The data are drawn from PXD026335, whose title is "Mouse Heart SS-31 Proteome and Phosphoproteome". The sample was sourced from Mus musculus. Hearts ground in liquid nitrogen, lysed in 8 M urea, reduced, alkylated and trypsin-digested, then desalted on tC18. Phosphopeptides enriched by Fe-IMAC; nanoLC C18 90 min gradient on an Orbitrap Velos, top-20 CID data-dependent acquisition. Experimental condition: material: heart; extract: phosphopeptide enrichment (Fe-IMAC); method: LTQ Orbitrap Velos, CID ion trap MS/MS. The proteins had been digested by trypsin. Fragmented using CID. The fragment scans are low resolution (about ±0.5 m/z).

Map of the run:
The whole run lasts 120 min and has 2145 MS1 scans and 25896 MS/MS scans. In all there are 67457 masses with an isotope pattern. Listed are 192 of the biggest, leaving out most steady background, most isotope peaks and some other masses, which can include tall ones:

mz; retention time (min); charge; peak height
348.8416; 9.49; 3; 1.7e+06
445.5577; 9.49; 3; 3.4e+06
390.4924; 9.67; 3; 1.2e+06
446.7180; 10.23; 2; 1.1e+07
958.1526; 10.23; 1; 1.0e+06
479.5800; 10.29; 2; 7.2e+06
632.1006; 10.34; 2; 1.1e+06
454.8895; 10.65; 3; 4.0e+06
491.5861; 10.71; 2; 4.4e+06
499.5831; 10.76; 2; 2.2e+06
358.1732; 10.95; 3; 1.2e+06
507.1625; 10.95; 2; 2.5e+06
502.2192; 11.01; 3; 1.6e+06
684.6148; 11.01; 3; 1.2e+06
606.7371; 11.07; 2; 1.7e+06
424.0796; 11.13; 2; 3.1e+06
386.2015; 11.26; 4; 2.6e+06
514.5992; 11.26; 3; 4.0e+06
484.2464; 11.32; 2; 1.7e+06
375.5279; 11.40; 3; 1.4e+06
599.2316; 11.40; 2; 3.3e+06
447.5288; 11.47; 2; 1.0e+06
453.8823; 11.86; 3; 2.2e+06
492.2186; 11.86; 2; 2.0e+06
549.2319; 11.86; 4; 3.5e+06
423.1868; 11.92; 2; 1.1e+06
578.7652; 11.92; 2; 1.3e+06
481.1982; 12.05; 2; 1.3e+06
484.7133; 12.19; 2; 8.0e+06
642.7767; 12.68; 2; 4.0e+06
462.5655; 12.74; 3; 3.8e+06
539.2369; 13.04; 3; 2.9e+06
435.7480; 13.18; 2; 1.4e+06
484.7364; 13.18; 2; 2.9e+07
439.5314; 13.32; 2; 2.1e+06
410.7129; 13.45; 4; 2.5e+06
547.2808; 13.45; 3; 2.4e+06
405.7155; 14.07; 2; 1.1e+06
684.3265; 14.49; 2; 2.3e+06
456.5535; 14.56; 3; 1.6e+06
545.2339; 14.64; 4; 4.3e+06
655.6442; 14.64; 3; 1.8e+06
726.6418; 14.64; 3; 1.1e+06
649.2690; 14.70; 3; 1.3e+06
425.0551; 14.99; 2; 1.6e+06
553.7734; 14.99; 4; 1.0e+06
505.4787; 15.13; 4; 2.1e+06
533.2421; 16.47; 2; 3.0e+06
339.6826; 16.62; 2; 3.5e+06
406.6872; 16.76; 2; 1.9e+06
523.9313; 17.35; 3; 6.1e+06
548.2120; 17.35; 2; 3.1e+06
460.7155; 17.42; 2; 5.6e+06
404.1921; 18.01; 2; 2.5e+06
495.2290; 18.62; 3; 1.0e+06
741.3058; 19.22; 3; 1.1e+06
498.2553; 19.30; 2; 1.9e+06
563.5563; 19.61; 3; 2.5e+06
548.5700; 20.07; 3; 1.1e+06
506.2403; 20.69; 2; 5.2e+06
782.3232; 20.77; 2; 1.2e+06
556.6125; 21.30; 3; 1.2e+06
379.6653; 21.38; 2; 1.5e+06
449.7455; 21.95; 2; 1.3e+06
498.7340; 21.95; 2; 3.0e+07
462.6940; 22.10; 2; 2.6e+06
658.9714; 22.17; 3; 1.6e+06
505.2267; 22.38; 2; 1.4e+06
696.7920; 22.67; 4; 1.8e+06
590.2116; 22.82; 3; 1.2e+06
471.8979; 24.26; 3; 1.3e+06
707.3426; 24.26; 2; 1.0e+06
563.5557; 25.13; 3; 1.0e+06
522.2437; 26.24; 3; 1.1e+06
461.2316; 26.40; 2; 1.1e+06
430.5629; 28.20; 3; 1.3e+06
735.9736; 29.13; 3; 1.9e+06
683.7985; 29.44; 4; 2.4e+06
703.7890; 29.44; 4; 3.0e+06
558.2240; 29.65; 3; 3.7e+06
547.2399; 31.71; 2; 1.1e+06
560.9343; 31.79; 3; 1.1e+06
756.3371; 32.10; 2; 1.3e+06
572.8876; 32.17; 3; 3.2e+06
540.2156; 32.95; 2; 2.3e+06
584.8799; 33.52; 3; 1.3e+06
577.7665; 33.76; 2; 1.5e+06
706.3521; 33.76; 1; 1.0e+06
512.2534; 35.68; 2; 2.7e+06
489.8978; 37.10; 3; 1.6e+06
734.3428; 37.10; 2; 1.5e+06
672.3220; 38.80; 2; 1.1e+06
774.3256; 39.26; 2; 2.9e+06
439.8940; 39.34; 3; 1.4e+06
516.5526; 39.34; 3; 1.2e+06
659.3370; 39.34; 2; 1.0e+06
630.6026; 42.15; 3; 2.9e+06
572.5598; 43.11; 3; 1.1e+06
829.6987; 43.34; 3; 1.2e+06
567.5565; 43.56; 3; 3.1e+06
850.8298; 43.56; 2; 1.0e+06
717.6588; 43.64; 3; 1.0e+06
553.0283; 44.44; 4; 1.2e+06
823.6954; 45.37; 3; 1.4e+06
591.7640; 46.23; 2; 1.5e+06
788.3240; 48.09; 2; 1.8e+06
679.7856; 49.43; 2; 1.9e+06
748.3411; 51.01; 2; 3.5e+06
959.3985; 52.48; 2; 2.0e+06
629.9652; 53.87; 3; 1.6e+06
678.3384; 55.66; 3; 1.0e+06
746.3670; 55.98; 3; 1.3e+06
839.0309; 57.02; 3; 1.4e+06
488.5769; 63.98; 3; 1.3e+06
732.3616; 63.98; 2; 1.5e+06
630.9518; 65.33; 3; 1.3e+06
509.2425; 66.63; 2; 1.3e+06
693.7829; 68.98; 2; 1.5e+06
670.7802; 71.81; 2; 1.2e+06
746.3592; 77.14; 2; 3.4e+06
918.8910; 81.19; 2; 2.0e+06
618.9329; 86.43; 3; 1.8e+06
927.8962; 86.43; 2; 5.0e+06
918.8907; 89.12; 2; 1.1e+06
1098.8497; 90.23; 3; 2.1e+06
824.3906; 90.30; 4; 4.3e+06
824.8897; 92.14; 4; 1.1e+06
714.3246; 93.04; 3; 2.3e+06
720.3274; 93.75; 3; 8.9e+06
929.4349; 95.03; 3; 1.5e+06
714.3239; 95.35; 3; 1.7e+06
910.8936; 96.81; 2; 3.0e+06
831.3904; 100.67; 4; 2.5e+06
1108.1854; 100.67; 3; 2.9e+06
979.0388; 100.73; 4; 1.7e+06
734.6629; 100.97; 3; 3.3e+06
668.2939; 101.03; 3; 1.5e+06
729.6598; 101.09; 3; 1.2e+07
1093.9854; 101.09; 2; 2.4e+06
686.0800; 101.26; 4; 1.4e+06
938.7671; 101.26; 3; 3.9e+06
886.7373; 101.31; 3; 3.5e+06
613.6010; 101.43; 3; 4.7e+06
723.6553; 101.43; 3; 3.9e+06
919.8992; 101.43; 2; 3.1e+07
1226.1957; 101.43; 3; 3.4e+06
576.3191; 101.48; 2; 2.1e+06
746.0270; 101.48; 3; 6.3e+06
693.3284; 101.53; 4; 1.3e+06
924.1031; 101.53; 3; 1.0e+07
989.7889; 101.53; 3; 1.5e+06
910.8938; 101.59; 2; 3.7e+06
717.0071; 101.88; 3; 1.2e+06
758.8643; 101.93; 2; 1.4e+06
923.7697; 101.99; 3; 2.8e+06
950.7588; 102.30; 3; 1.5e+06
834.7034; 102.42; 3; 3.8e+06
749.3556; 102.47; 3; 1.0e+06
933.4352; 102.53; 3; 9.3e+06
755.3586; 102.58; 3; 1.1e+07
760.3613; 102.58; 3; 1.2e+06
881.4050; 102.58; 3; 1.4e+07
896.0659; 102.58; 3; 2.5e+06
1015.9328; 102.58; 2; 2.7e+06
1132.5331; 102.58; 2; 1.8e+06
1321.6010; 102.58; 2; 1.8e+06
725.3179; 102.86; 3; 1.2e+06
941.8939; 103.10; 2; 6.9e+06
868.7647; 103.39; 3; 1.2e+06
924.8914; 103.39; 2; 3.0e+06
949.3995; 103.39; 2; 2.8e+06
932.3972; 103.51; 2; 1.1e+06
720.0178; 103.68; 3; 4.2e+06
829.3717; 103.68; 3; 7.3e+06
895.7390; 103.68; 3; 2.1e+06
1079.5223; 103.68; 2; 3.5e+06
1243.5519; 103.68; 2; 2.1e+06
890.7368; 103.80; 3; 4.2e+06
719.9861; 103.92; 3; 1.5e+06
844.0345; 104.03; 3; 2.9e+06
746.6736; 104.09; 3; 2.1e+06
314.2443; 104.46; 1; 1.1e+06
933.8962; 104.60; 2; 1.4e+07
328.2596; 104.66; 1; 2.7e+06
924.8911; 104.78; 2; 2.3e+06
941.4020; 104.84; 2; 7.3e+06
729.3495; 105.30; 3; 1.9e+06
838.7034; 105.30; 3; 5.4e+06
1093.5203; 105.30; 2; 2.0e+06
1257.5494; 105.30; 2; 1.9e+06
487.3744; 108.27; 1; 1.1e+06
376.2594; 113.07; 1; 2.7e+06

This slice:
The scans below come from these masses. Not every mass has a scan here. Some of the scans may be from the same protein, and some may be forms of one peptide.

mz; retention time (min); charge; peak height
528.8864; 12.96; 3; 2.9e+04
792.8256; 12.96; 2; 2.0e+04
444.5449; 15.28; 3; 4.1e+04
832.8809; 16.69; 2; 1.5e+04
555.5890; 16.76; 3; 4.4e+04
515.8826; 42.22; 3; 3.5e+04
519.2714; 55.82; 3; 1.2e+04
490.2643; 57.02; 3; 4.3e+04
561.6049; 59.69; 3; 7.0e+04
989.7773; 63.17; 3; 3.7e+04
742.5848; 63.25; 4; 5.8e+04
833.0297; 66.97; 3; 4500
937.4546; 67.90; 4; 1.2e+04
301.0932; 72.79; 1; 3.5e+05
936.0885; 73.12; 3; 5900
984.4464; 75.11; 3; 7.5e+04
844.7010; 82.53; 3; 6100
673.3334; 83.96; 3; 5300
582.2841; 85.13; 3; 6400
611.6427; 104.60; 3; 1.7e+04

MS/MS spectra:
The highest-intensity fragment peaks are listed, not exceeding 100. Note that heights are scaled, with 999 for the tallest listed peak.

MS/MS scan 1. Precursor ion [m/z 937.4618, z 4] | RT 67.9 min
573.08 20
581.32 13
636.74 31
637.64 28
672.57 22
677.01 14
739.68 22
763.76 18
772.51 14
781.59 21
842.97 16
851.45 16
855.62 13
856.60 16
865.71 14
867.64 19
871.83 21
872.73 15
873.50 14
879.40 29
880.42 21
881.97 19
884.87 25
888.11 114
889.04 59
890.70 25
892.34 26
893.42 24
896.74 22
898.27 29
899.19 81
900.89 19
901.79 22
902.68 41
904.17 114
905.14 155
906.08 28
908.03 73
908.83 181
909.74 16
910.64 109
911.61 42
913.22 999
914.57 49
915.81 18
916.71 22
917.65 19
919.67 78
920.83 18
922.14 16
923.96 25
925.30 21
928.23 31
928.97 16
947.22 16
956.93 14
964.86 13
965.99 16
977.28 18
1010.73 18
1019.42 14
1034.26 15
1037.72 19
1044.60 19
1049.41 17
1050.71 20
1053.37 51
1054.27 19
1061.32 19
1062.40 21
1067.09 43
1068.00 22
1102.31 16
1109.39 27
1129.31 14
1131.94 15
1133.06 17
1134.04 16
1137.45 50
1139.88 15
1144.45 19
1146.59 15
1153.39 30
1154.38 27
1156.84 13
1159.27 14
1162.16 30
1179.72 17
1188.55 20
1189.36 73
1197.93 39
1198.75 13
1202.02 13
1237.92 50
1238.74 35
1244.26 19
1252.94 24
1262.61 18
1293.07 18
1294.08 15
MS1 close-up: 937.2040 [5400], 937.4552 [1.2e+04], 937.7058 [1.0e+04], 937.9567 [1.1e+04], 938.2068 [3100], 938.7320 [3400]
Match: RTPLPSEEPHQASLSSTLQRPSSLSSQQS(ph)WSTR picked at isotope +1 - 20%; or RTPLPSEEPHQASLSSTLQRPSSLSSQQSWS(ph)TR picked at isotope +1 - 20%; or RTPLPSEEPHQASLSSTLQRPSSLSS(ph)QQSWSTR picked at isotope +1 - 10%; or RTPLPSEEPHQASLSSTLQRPSSLS(ph)SQQSWSTR picked at isotope +1 - 10%
Source protein: LIM domain only 7 (Lmo7, A0AAQ4VMW3), if the peptide is right
Peak annotations, taking the likeliest candidate: no assignments

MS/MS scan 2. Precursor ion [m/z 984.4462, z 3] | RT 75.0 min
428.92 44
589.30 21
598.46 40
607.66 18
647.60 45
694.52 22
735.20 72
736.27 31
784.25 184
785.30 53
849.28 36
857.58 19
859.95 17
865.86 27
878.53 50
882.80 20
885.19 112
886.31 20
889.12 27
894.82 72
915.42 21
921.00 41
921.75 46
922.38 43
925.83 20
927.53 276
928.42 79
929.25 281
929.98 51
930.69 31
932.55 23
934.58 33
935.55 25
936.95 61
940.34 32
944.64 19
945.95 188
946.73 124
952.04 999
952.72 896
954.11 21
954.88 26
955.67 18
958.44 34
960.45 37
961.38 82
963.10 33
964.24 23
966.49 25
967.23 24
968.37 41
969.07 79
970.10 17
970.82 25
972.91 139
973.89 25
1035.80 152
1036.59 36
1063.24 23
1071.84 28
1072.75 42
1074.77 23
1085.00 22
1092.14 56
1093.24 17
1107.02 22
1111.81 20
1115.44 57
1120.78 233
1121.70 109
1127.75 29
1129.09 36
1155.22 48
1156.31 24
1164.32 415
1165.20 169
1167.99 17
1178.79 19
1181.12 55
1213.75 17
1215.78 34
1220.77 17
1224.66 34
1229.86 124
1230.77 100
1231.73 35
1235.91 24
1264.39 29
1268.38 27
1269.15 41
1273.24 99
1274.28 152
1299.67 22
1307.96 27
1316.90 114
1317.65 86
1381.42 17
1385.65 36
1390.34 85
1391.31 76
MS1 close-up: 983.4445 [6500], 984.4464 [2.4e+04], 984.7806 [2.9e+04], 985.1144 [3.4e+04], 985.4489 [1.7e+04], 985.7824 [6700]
Match: ATFSSMSGLDSVSDSGEGRGS(ph)PLREVSR - 75%; or ATFSSMSGLDSVSDS(ph)GEGRGSPLREVSR - 15%; or ATFSSMSGLDSVSDSGEGRGSPLREVS(ph)R - 5%
Source protein: LIM domain only 7 (Lmo7, A0AAQ4VMW3)
Peak annotations, taking the likeliest candidate: {"y14²⁺": 784.25, "y16²⁺": 885.19, "b19-H2O²⁺ or y26³⁺": 927.53, "y18-H3PO4²⁺": 929.25, "y17²⁺": 934.58, "precursor-H3PO4³⁺": 952.04, "y19²⁺": 1035.80, "y20²⁺": 1092.14, "y21²⁺": 1120.78, "y22²⁺": 1164.32, "y23²⁺": 1229.86, "y24²⁺": 1273.24, "y25²⁺": 1316.90, "b14": 1385.65, "y26²⁺": 1390.34}

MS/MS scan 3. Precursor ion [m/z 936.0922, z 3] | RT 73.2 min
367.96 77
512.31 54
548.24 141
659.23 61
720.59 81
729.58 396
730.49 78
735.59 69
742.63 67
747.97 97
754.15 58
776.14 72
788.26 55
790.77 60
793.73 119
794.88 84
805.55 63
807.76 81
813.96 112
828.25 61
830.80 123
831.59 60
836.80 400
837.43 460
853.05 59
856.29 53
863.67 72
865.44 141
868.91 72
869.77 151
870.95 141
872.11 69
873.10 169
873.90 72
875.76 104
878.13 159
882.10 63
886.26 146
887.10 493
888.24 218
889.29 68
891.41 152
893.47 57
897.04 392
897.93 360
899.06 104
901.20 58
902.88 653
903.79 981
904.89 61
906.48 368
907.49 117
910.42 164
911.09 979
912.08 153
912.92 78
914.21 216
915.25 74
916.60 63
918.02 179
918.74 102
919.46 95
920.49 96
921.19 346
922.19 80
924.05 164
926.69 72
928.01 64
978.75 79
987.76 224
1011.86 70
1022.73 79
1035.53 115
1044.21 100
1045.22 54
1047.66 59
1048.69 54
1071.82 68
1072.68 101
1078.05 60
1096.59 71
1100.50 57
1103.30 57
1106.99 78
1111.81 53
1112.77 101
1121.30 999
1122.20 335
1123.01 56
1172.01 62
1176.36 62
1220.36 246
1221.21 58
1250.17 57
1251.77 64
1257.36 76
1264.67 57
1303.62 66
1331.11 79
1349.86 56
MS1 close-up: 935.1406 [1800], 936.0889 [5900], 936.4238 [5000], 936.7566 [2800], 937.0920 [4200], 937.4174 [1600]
Match: AES(ph)PTPGLTQGTEPGAGQEGAMFVHTR - 85%; or AESPT(ph)PGLTQGTEPGAGQEGAMFVHTR - 10%
Source protein: Vacuolar fusion protein MON1 homolog A (Mon1a, Q6PDG8)
Peak annotations, taking the likeliest candidate: {"b3": 367.96, "y4": 512.31, "b5-H2O": 548.24, "y5": 659.23, "y14²⁺": 729.58, "y22³⁺": 747.97, "y15²⁺": 793.73, "y24³⁺": 813.96, "y25³⁺": 869.77, "y17²⁺": 873.10, "precursor-H3PO4³⁺": 903.79, "y19²⁺": 987.76, "y20²⁺": 1044.21, "y21²⁺": 1072.68, "y22²⁺": 1121.30, "y24²⁺ or b12": 1220.36}

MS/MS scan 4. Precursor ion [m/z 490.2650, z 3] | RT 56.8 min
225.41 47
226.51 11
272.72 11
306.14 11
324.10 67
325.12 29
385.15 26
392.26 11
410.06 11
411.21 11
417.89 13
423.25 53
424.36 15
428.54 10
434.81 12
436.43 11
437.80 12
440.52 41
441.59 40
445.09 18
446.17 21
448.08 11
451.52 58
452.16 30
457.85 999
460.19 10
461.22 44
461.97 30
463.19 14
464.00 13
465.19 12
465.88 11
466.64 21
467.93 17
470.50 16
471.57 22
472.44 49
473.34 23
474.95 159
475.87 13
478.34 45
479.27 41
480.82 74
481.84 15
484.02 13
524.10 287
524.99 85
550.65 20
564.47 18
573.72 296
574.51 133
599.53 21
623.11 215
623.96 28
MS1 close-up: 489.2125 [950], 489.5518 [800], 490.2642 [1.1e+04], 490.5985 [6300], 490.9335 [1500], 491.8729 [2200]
Match: SHVVPGGRLT(ph)LPR - 98%
Source protein: Plakophilin-2 (Pkp2, Q9CQ73)
Peak annotations: {"b3": 324.10, "y3": 385.15, "b4": 423.25, "b4 M+1": 424.36, "precursor-H3PO4³⁺": 457.85, "y9-H3PO4²⁺ or y8²⁺": 474.95, "y9²⁺": 524.10, "b11-H3PO4²⁺": 550.65, "y10²⁺ or y11-H3PO4²⁺": 573.72, "y11²⁺": 623.11}

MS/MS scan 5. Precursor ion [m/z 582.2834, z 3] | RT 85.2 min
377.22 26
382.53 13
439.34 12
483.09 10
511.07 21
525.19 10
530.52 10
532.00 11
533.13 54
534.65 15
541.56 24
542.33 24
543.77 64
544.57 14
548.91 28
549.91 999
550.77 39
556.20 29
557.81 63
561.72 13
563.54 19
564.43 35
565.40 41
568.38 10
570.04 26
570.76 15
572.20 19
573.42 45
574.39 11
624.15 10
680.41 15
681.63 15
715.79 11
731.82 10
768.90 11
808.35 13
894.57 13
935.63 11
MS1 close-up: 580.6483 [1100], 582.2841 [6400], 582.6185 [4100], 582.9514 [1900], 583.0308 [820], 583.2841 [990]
Match: unidentified

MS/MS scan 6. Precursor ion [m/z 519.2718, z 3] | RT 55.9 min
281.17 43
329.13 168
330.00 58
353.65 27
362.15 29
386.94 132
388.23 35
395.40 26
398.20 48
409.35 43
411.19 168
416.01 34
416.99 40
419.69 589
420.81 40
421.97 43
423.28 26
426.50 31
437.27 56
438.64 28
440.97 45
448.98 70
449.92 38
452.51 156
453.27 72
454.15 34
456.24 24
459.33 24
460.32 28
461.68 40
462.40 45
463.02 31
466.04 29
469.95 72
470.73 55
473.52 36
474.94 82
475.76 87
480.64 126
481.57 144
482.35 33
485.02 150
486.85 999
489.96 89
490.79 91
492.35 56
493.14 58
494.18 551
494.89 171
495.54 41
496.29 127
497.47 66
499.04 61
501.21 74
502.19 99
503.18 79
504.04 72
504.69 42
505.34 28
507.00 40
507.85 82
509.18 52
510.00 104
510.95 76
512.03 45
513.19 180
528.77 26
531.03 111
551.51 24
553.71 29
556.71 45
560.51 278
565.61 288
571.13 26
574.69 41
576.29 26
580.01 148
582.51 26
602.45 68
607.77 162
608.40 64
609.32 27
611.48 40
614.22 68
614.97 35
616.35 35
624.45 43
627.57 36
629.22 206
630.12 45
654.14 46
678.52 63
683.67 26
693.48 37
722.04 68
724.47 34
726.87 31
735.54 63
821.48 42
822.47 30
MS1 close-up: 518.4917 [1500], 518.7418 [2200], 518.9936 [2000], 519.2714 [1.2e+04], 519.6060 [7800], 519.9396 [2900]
Match: LSVHGLKPLDS(ph)PGR - 99%
Source protein: Thyroid hormone receptor interactor 11 (Trip11, B2RY51)
Peak annotations: {"y3": 329.13, "y4-H3PO4": 398.20, "y7²⁺": 411.19, "y11³⁺": 419.69, "b4": 437.27, "precursor-H3PO4³⁺": 486.85, "b5": 494.18, "y4": 496.29, "y5-H3PO4": 513.19, "b10²⁺": 531.03, "y10²⁺": 560.51, "b11-H3PO4²⁺": 565.61, "y11-H3PO4²⁺": 580.01, "y11²⁺ or y12-H3PO4²⁺": 629.22, "b7": 735.54}

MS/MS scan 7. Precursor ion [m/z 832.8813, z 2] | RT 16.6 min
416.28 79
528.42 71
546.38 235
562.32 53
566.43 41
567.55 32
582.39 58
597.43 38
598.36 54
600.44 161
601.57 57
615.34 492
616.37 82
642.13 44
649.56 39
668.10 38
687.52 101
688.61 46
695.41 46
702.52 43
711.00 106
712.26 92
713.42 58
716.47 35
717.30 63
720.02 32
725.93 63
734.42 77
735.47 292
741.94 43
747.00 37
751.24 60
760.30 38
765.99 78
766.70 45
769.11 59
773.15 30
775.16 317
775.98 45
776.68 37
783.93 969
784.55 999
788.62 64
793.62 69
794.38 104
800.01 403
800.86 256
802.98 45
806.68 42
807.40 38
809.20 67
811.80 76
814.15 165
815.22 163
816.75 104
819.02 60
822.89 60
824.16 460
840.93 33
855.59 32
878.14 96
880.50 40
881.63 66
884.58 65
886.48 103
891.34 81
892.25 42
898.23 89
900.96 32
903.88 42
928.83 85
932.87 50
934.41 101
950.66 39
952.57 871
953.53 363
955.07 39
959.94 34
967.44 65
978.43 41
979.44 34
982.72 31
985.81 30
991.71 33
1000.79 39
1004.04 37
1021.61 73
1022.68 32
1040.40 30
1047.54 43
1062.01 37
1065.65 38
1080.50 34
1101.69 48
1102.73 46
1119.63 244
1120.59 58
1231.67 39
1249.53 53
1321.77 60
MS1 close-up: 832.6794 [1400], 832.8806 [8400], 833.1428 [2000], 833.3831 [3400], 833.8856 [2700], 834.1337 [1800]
Match: KSQSDS(ph)PPASPSPTAK - 98%
Source protein: Protein phosphatase 1, regulatory subunit 12B (Ppp1r12b, A0A571BGD8)
Peak annotations: {"y4": 416.28, "b5-H2O": 528.42, "b5": 546.38, "y6-H2O": 582.39, "y6": 600.44, "y6 M+1": 601.57, "b6-H3PO4": 615.34, "b6-H3PO4 M+1": 616.37, "y7": 687.52, "y7 M+1": 688.61, "b6-H2O": 695.41, "b15-H3PO4²⁺": 711.00, "precursor-H3PO4²⁺": 783.93, "precursor-H2O²⁺": 824.16, "y9": 855.59, "b9-H3PO4": 880.50, "y10": 952.57, "y10 M+1": 953.53, "b9": 978.43, "y11-H3PO4": 1021.61, "y11-H3PO4 M+1": 1022.68, "b10-H2O": 1047.54, "b10": 1065.65, "y11-H2O": 1101.69, "y11": 1119.63, "y11 M+1": 1120.59, "b12-H2O": 1231.67, "b12": 1249.53, "y13": 1321.77}

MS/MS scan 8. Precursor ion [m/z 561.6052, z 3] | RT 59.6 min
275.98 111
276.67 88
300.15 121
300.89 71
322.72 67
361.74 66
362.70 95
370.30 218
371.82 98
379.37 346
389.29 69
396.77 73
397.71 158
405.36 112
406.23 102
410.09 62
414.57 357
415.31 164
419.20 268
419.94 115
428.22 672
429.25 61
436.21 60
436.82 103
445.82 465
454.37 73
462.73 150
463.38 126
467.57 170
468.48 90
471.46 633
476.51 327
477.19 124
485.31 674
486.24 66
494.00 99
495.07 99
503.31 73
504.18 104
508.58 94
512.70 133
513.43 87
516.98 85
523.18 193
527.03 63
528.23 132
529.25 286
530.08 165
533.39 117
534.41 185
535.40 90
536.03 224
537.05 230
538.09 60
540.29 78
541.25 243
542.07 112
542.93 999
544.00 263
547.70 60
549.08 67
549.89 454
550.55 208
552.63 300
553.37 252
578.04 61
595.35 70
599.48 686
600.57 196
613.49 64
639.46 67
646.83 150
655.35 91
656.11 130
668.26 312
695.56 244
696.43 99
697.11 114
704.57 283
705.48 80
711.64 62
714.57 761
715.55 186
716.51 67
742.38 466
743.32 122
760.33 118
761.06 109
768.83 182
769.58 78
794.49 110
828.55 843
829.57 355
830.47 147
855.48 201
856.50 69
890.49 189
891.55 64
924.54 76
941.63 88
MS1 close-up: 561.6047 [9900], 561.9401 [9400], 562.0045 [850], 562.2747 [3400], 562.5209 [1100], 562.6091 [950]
Match: S(ph)RSTTELNDPLIEK - 50%; or SRS(ph)TTELNDPLIEK - 35%; or SRST(ph)TELNDPLIEK - 10%
Source protein: LIM domain only 7 (Lmo7, A0AAQ4VMW3)
Peak annotations, taking the likeliest candidate: {"b6-H3PO4²⁺": 322.72, "b6²⁺": 371.82, "b7-H3PO4²⁺": 379.37, "y3": 389.29, "y7²⁺": 414.57, "b7²⁺": 428.22, "b8-H3PO4²⁺": 436.21, "y8²⁺": 471.46, "b8-H2O²⁺": 476.51, "b8²⁺": 485.31, "b9-H3PO4²⁺": 494.00, "precursor-H3PO4³⁺": 529.25, "y9²⁺": 536.03, "b9²⁺": 542.93, "b5-H2O": 595.35, "y5": 599.48, "y5 M+1": 600.57, "b5": 613.49, "b12²⁺": 704.57, "y6": 714.57, "y6 M+1": 715.55, "b6": 742.38, "b6 M+1": 743.32, "y7": 828.55, "y7 M+1": 829.57, "b7": 855.48, "b7 M+1": 856.50, "y8": 941.63}

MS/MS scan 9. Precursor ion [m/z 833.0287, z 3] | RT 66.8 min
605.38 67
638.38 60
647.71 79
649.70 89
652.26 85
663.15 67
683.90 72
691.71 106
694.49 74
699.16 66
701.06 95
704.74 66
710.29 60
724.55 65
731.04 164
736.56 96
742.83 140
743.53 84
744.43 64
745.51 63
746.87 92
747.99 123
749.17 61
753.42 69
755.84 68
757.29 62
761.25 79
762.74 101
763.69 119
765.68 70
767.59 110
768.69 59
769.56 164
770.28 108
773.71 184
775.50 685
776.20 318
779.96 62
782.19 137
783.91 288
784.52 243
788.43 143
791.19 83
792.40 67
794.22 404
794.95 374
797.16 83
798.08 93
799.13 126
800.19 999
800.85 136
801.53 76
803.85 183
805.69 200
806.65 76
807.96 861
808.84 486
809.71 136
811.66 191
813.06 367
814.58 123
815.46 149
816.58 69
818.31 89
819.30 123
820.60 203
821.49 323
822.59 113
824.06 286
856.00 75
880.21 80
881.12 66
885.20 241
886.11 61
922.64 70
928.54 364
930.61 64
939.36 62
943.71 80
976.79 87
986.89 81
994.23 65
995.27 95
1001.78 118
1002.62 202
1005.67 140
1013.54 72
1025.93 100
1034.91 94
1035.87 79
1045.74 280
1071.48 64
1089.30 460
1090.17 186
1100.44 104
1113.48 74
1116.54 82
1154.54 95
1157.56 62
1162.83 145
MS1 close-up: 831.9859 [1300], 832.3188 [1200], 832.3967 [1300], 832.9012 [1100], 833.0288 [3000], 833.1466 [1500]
Match: ATFSSM(ox)SGLDSVSDSGEGRGS(ph)PLR picked at isotope +1 - 40%
Source protein: LIM domain only 7 (Lmo7, A0AAQ4VMW3), if the peptide is right
Peak annotations: {"b7-H2O": 710.29, "y7-H3PO4": 724.55, "y22³⁺": 775.50, "precursor-H3PO4³⁺": 800.19, "y17²⁺": 885.20, "y18²⁺": 928.54, "b10": 1013.54, "y20²⁺": 1045.74, "y21²⁺": 1089.30, "b11": 1100.44, "y22²⁺": 1162.83}

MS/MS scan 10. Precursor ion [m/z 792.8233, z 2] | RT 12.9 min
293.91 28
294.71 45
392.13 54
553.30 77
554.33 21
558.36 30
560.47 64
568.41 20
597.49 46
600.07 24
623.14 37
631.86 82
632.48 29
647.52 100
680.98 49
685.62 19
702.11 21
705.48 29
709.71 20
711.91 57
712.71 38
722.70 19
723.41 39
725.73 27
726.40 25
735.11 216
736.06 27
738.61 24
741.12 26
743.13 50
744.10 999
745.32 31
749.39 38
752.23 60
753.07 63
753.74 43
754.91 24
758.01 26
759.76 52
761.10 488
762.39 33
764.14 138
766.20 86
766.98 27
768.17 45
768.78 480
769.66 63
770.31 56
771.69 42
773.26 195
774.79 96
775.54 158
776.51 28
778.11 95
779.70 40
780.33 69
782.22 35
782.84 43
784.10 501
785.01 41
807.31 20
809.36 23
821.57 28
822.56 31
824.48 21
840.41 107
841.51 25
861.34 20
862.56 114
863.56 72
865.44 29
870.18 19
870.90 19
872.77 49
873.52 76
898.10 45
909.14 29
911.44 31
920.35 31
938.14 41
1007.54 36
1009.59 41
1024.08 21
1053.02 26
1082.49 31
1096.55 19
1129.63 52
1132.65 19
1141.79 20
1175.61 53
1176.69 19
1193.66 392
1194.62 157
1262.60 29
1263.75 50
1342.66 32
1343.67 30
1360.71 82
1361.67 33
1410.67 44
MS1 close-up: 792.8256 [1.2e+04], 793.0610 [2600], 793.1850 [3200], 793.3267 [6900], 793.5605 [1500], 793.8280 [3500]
Match: SHS(ph)PSM(ox)SQSGSQLR - 90%
Source protein: LIM domain only 7 (Lmo7, A0AAQ4VMW3)
Peak annotations: {"b3": 392.13, "b5-H2O": 558.36, "y5": 560.47, "y12-H3PO4²⁺": 631.86, "y6": 647.52, "b6": 723.41, "precursor-H3PO4²⁺": 744.10, "y7": 775.54, "y7 M+1": 776.51, "precursor-H2O²⁺": 784.10, "b8-H3PO4": 840.41, "b8-H3PO4 M+1": 841.51, "y8": 862.56, "y8 M+1": 863.56, "b8-H2O": 920.35, "b9-H2O": 1007.54, "y9": 1009.59, "b10": 1082.49, "y11-H2O": 1175.61, "y11": 1193.66, "y11 M+1": 1194.62, "y12-H2O": 1342.66, "y12": 1360.71, "y12 M+1": 1361.67, "b13": 1410.67}

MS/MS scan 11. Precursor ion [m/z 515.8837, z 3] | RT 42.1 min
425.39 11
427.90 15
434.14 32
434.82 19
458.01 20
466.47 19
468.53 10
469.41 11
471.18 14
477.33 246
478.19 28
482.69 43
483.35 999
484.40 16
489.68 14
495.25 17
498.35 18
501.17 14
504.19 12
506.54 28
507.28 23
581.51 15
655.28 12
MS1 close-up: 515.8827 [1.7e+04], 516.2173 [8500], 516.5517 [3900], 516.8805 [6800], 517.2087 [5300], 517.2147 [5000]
Match: RLEIS(ph)PDSS(ph)PER - 80%; or RLEIS(ph)PDS(ph)SPER - 10%
Source protein: Plakophilin-2 (Pkp2, Q9CQ73)
Peak annotations, taking the likeliest candidate: {"y7²⁺": 434.14, "precursor-H3PO4³⁺": 483.35}

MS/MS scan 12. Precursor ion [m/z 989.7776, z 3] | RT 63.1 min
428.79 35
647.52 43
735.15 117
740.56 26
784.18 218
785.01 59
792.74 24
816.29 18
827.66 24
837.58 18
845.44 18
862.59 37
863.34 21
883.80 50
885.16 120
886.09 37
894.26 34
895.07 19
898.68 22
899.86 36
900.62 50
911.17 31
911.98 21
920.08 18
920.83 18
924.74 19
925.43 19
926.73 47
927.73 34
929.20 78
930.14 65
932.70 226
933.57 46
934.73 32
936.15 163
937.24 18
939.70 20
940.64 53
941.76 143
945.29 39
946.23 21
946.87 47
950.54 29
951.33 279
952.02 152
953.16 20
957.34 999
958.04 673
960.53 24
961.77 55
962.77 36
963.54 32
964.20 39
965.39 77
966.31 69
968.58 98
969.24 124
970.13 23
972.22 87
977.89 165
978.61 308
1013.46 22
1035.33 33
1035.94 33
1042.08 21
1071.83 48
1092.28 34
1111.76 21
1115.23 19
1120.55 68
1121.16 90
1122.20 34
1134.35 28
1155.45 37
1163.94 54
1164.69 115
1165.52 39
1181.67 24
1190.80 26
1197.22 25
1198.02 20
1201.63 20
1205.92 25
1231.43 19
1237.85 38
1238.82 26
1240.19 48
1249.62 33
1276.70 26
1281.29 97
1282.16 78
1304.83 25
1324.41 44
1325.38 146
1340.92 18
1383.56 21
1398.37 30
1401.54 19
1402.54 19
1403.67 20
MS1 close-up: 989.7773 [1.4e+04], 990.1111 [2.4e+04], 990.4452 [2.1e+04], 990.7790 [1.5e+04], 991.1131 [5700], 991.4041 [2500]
Match: ATFSSM(ox)SGLDSVSDSGEGRGS(ph)PLREVSR - 90%; or ATFSSM(ox)SGLDSVSDSGEGRGSPLREVS(ph)R - 5%
Source protein: LIM domain only 7 (Lmo7, A0AAQ4VMW3)
Peak annotations, taking the likeliest candidate: {"y14-H3PO4²⁺": 735.15, "y14²⁺": 784.18, "y16²⁺": 885.16, "y26³⁺": 932.70, "precursor-H3PO4³⁺": 957.34, "y18-H2O²⁺": 969.24, "y18²⁺": 977.89, "b10": 1013.46, "y21²⁺": 1120.55, "b24-H3PO4²⁺": 1190.80, "y24²⁺": 1281.29, "b26-H3PO4²⁺": 1304.83, "b14": 1401.54, "b14 M+1": 1402.54}

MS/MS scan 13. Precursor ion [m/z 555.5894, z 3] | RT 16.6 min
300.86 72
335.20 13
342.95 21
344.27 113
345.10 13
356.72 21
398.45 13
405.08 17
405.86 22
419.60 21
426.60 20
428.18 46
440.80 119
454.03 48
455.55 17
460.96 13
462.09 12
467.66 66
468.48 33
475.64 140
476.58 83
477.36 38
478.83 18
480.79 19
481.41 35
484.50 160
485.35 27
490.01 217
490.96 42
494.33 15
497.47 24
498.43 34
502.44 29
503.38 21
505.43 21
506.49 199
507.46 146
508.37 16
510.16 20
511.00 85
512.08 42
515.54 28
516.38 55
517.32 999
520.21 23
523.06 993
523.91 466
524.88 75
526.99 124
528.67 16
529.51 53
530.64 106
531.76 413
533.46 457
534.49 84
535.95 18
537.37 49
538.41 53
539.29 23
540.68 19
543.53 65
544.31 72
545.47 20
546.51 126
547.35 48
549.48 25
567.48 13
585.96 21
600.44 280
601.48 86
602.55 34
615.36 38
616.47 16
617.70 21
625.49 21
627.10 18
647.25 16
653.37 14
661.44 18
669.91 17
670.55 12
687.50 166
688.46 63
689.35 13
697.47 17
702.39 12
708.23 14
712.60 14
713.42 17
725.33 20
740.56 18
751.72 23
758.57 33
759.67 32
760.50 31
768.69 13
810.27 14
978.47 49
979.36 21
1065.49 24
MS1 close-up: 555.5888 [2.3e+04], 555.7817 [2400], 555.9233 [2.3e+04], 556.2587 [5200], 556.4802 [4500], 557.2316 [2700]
The same neutral mass as scan 7, in a different charge state and at about the same time. Recurring here: that scan's b5, b9, b10, y6 and y7.
Match: KSQSDS(ph)PPASPSPTAK - 90%
Source protein: Protein phosphatase 1, regulatory subunit 12B (Ppp1r12b, A0A571BGD8)
Peak annotations: {"b3": 344.27, "b7-H3PO4²⁺": 356.72, "b9-H3PO4²⁺": 440.80, "b10-H3PO4²⁺": 484.50, "b9²⁺": 490.01, "precursor-H3PO4³⁺": 523.06, "b10²⁺": 533.46, "b5": 546.51, "b5 M+1": 547.35, "y6": 600.44, "y6 M+1": 601.48, "b6-H3PO4": 615.36, "b6-H3PO4 M+1": 616.47, "y7": 687.50, "y7 M+1": 688.46, "y8": 758.57, "b9": 978.47, "b9 M+1": 979.36, "b10": 1065.49}

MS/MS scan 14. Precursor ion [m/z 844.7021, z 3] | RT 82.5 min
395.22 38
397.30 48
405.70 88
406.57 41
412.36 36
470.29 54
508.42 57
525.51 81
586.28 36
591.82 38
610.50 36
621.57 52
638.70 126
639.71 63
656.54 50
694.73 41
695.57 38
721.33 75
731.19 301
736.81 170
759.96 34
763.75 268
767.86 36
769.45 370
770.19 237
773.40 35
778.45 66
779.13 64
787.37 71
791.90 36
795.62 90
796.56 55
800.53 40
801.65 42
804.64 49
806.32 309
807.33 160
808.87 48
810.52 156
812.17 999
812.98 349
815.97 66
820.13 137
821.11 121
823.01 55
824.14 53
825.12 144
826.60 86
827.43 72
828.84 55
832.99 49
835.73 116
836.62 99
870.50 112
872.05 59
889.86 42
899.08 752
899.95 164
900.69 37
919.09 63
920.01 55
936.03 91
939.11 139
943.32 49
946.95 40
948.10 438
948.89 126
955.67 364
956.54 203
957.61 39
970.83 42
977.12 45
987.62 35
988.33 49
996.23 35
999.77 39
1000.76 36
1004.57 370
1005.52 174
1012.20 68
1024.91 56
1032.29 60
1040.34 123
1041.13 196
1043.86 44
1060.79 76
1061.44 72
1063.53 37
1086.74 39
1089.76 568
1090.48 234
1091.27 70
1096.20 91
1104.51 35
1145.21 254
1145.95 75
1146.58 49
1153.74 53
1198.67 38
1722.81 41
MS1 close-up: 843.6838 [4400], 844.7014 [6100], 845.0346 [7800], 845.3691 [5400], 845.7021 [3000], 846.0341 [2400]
Match: LLQGLLGS(ph)DDEEQEDPKDYC(cam)K - 99%
Source protein: SRSF protein kinase 3 (Srpk3, Q9Z0G2)
Peak annotations: {"b4-NH3": 395.22, "y6²⁺": 405.70, "b4": 412.36, "y3": 470.29, "b5": 525.51, "y10²⁺": 656.54, "b13-H2O²⁺": 731.19, "y19³⁺ or y12-H2O²⁺": 769.45, "y12²⁺": 778.45, "b14-H2O²⁺": 795.62, "y6": 810.52, "precursor-H3PO4³⁺": 812.17, "y13²⁺": 835.73, "y14-H3PO4²⁺": 870.50, "y15-H3PO4²⁺": 899.08, "y15-H2O²⁺": 939.11, "y15²⁺": 948.10, "y16-H3PO4²⁺": 955.67, "y16²⁺": 1004.57, "y18-H3PO4²⁺": 1040.34, "y18²⁺": 1089.76, "y19²⁺": 1153.74, "b15": 1722.81}

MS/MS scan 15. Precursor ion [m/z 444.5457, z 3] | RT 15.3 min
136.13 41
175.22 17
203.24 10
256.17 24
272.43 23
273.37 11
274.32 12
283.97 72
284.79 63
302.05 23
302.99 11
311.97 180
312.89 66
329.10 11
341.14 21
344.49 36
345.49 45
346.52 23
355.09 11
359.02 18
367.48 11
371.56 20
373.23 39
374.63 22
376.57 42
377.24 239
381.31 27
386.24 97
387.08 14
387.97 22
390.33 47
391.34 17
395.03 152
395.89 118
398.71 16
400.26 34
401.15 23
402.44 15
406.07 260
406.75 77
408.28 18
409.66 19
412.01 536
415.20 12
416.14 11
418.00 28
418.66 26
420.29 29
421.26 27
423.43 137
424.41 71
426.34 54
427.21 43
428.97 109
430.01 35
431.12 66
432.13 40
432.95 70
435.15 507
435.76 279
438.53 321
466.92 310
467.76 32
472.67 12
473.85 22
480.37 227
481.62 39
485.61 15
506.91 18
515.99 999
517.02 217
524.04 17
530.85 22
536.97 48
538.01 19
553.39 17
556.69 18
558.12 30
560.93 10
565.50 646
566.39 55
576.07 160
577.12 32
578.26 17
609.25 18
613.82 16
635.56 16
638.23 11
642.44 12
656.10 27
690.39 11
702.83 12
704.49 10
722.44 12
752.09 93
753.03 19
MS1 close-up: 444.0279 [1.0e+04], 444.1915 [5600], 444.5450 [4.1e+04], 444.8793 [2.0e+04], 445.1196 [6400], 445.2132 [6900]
Match: DSVALRHS(ph)NPR - 99%
Source protein: Raftlin (Rftn1, Q6A0D4)
Peak annotations: {"b3": 302.05, "b4": 373.23, "y9³⁺": 377.24, "y3": 386.24, "y3 M+1": 387.08, "precursor-H3PO4³⁺": 412.01, "precursor-H2O³⁺": 438.53, "y8-H3PO4²⁺": 466.92, "y7²⁺": 480.37, "y8²⁺": 515.99, "y9²⁺": 565.50}

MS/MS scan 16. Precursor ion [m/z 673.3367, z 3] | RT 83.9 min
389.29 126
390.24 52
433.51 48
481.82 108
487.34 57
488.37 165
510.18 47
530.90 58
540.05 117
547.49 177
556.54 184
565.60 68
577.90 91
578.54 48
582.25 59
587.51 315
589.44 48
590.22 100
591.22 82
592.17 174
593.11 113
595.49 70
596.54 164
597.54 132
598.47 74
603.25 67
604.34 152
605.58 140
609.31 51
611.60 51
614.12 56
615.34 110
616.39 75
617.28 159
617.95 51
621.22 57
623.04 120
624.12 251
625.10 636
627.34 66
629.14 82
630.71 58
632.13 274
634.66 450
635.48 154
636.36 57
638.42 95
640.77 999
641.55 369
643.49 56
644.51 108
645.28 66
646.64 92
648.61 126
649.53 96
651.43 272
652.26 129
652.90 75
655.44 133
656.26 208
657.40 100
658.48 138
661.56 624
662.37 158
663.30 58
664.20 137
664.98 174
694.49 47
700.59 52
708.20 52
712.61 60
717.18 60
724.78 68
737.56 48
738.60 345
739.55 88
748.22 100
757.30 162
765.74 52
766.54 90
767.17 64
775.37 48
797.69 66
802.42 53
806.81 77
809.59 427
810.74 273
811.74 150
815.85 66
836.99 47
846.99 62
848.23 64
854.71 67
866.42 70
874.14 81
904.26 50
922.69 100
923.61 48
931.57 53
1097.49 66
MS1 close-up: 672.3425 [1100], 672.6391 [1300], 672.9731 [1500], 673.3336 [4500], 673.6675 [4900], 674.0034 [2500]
Match: TKS(ph)PTPESSTIASYVTLR - 60%; or TKSPT(ph)PESSTIASYVTLR - 15%; or T(ph)KSPTPESSTIASYVTLR - 10%; or TKSPTPESS(ph)TIASYVTLR - 5%
Source protein: Pleckstrin homology domain containing, family A member 5 (Plekha5, E9Q6H8)
Peak annotations, taking the likeliest candidate: {"y3": 389.29, "y4": 488.37, "b12-H3PO4²⁺": 592.17, "precursor-H3PO4³⁺": 640.77, "y5": 651.43, "y5 M+1": 652.26, "y12²⁺": 664.20, "y13²⁺": 712.61, "b14-H3PO4²⁺": 717.18, "y6": 738.60, "y6 M+1": 739.55, "y7": 809.59, "y7 M+1": 810.74, "y8 or b17²⁺": 922.69}

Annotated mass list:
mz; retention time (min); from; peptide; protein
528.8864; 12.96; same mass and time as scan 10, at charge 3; SHS(ph)PSM(ox)SQSGSQLR; Lmo7
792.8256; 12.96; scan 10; SHS(ph)PSM(ox)SQSGSQLR; Lmo7
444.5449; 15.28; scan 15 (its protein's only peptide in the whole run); DSVALRHS(ph)NPR; Rftn1 (rests on one peptide)
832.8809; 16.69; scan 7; KSQSDS(ph)PPASPSPTAK; Ppp1r12b
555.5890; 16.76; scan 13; KSQSDS(ph)PPASPSPTAK; Ppp1r12b
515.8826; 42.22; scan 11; RLEIS(ph)PDSS(ph)PER (site uncertain); Pkp2
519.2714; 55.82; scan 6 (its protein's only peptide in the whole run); LSVHGLKPLDS(ph)PGR; Trip11 (rests on one peptide)
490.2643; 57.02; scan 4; SHVVPGGRLT(ph)LPR; Pkp2
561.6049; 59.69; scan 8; S(ph)RSTTELNDPLIEK (site uncertain); Lmo7
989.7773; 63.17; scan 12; ATFSSM(ox)SGLDSVSDSGEGRGS(ph)PLREVSR (site uncertain); Lmo7
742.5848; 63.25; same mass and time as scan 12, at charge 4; ATFSSM(ox)SGLDSVSDSGEGRGS(ph)PLREVSR (site uncertain); Lmo7
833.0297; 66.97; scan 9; ATFSSM(ox)SGLDSVSDSGEGRGS(ph)PLR picked at isotope +1 (only a guess); Lmo7, if the peptide is right
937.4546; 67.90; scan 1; RTPLPSEEPHQASLSSTLQRPSSLSSQQS(ph)WSTR picked at isotope +1 (only a guess); Lmo7, if the peptide is right
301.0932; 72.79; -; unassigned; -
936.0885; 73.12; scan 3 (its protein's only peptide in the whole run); AES(ph)PTPGLTQGTEPGAGQEGAMFVHTR (site uncertain); Mon1a (rests on one peptide)
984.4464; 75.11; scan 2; ATFSSMSGLDSVSDSGEGRGS(ph)PLREVSR (site uncertain); Lmo7
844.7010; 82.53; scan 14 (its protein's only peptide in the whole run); LLQGLLGS(ph)DDEEQEDPKDYC(cam)K; Srpk3 (rests on one peptide)
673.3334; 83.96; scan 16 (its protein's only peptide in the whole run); TKS(ph)PTPESSTIASYVTLR (site uncertain); Plekha5 (rests on one peptide)
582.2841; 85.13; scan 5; unassigned; -
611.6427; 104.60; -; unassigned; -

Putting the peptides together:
- Scans 2, 8, 10 and 12: 3 peptides of LIM domain only 7 (Lmo7, A0AAQ4VMW3). These scans cover residues 1000-1027, 1458-1471 and 1621-1634 of its 1713 residues. Scans 1 and 9 may belong here too.
- Scans 4 and 11: 2 peptides of Plakophilin-2 (Pkp2, Q9CQ73). These scans cover residues 147-158 and 172-184 of its 795 residues.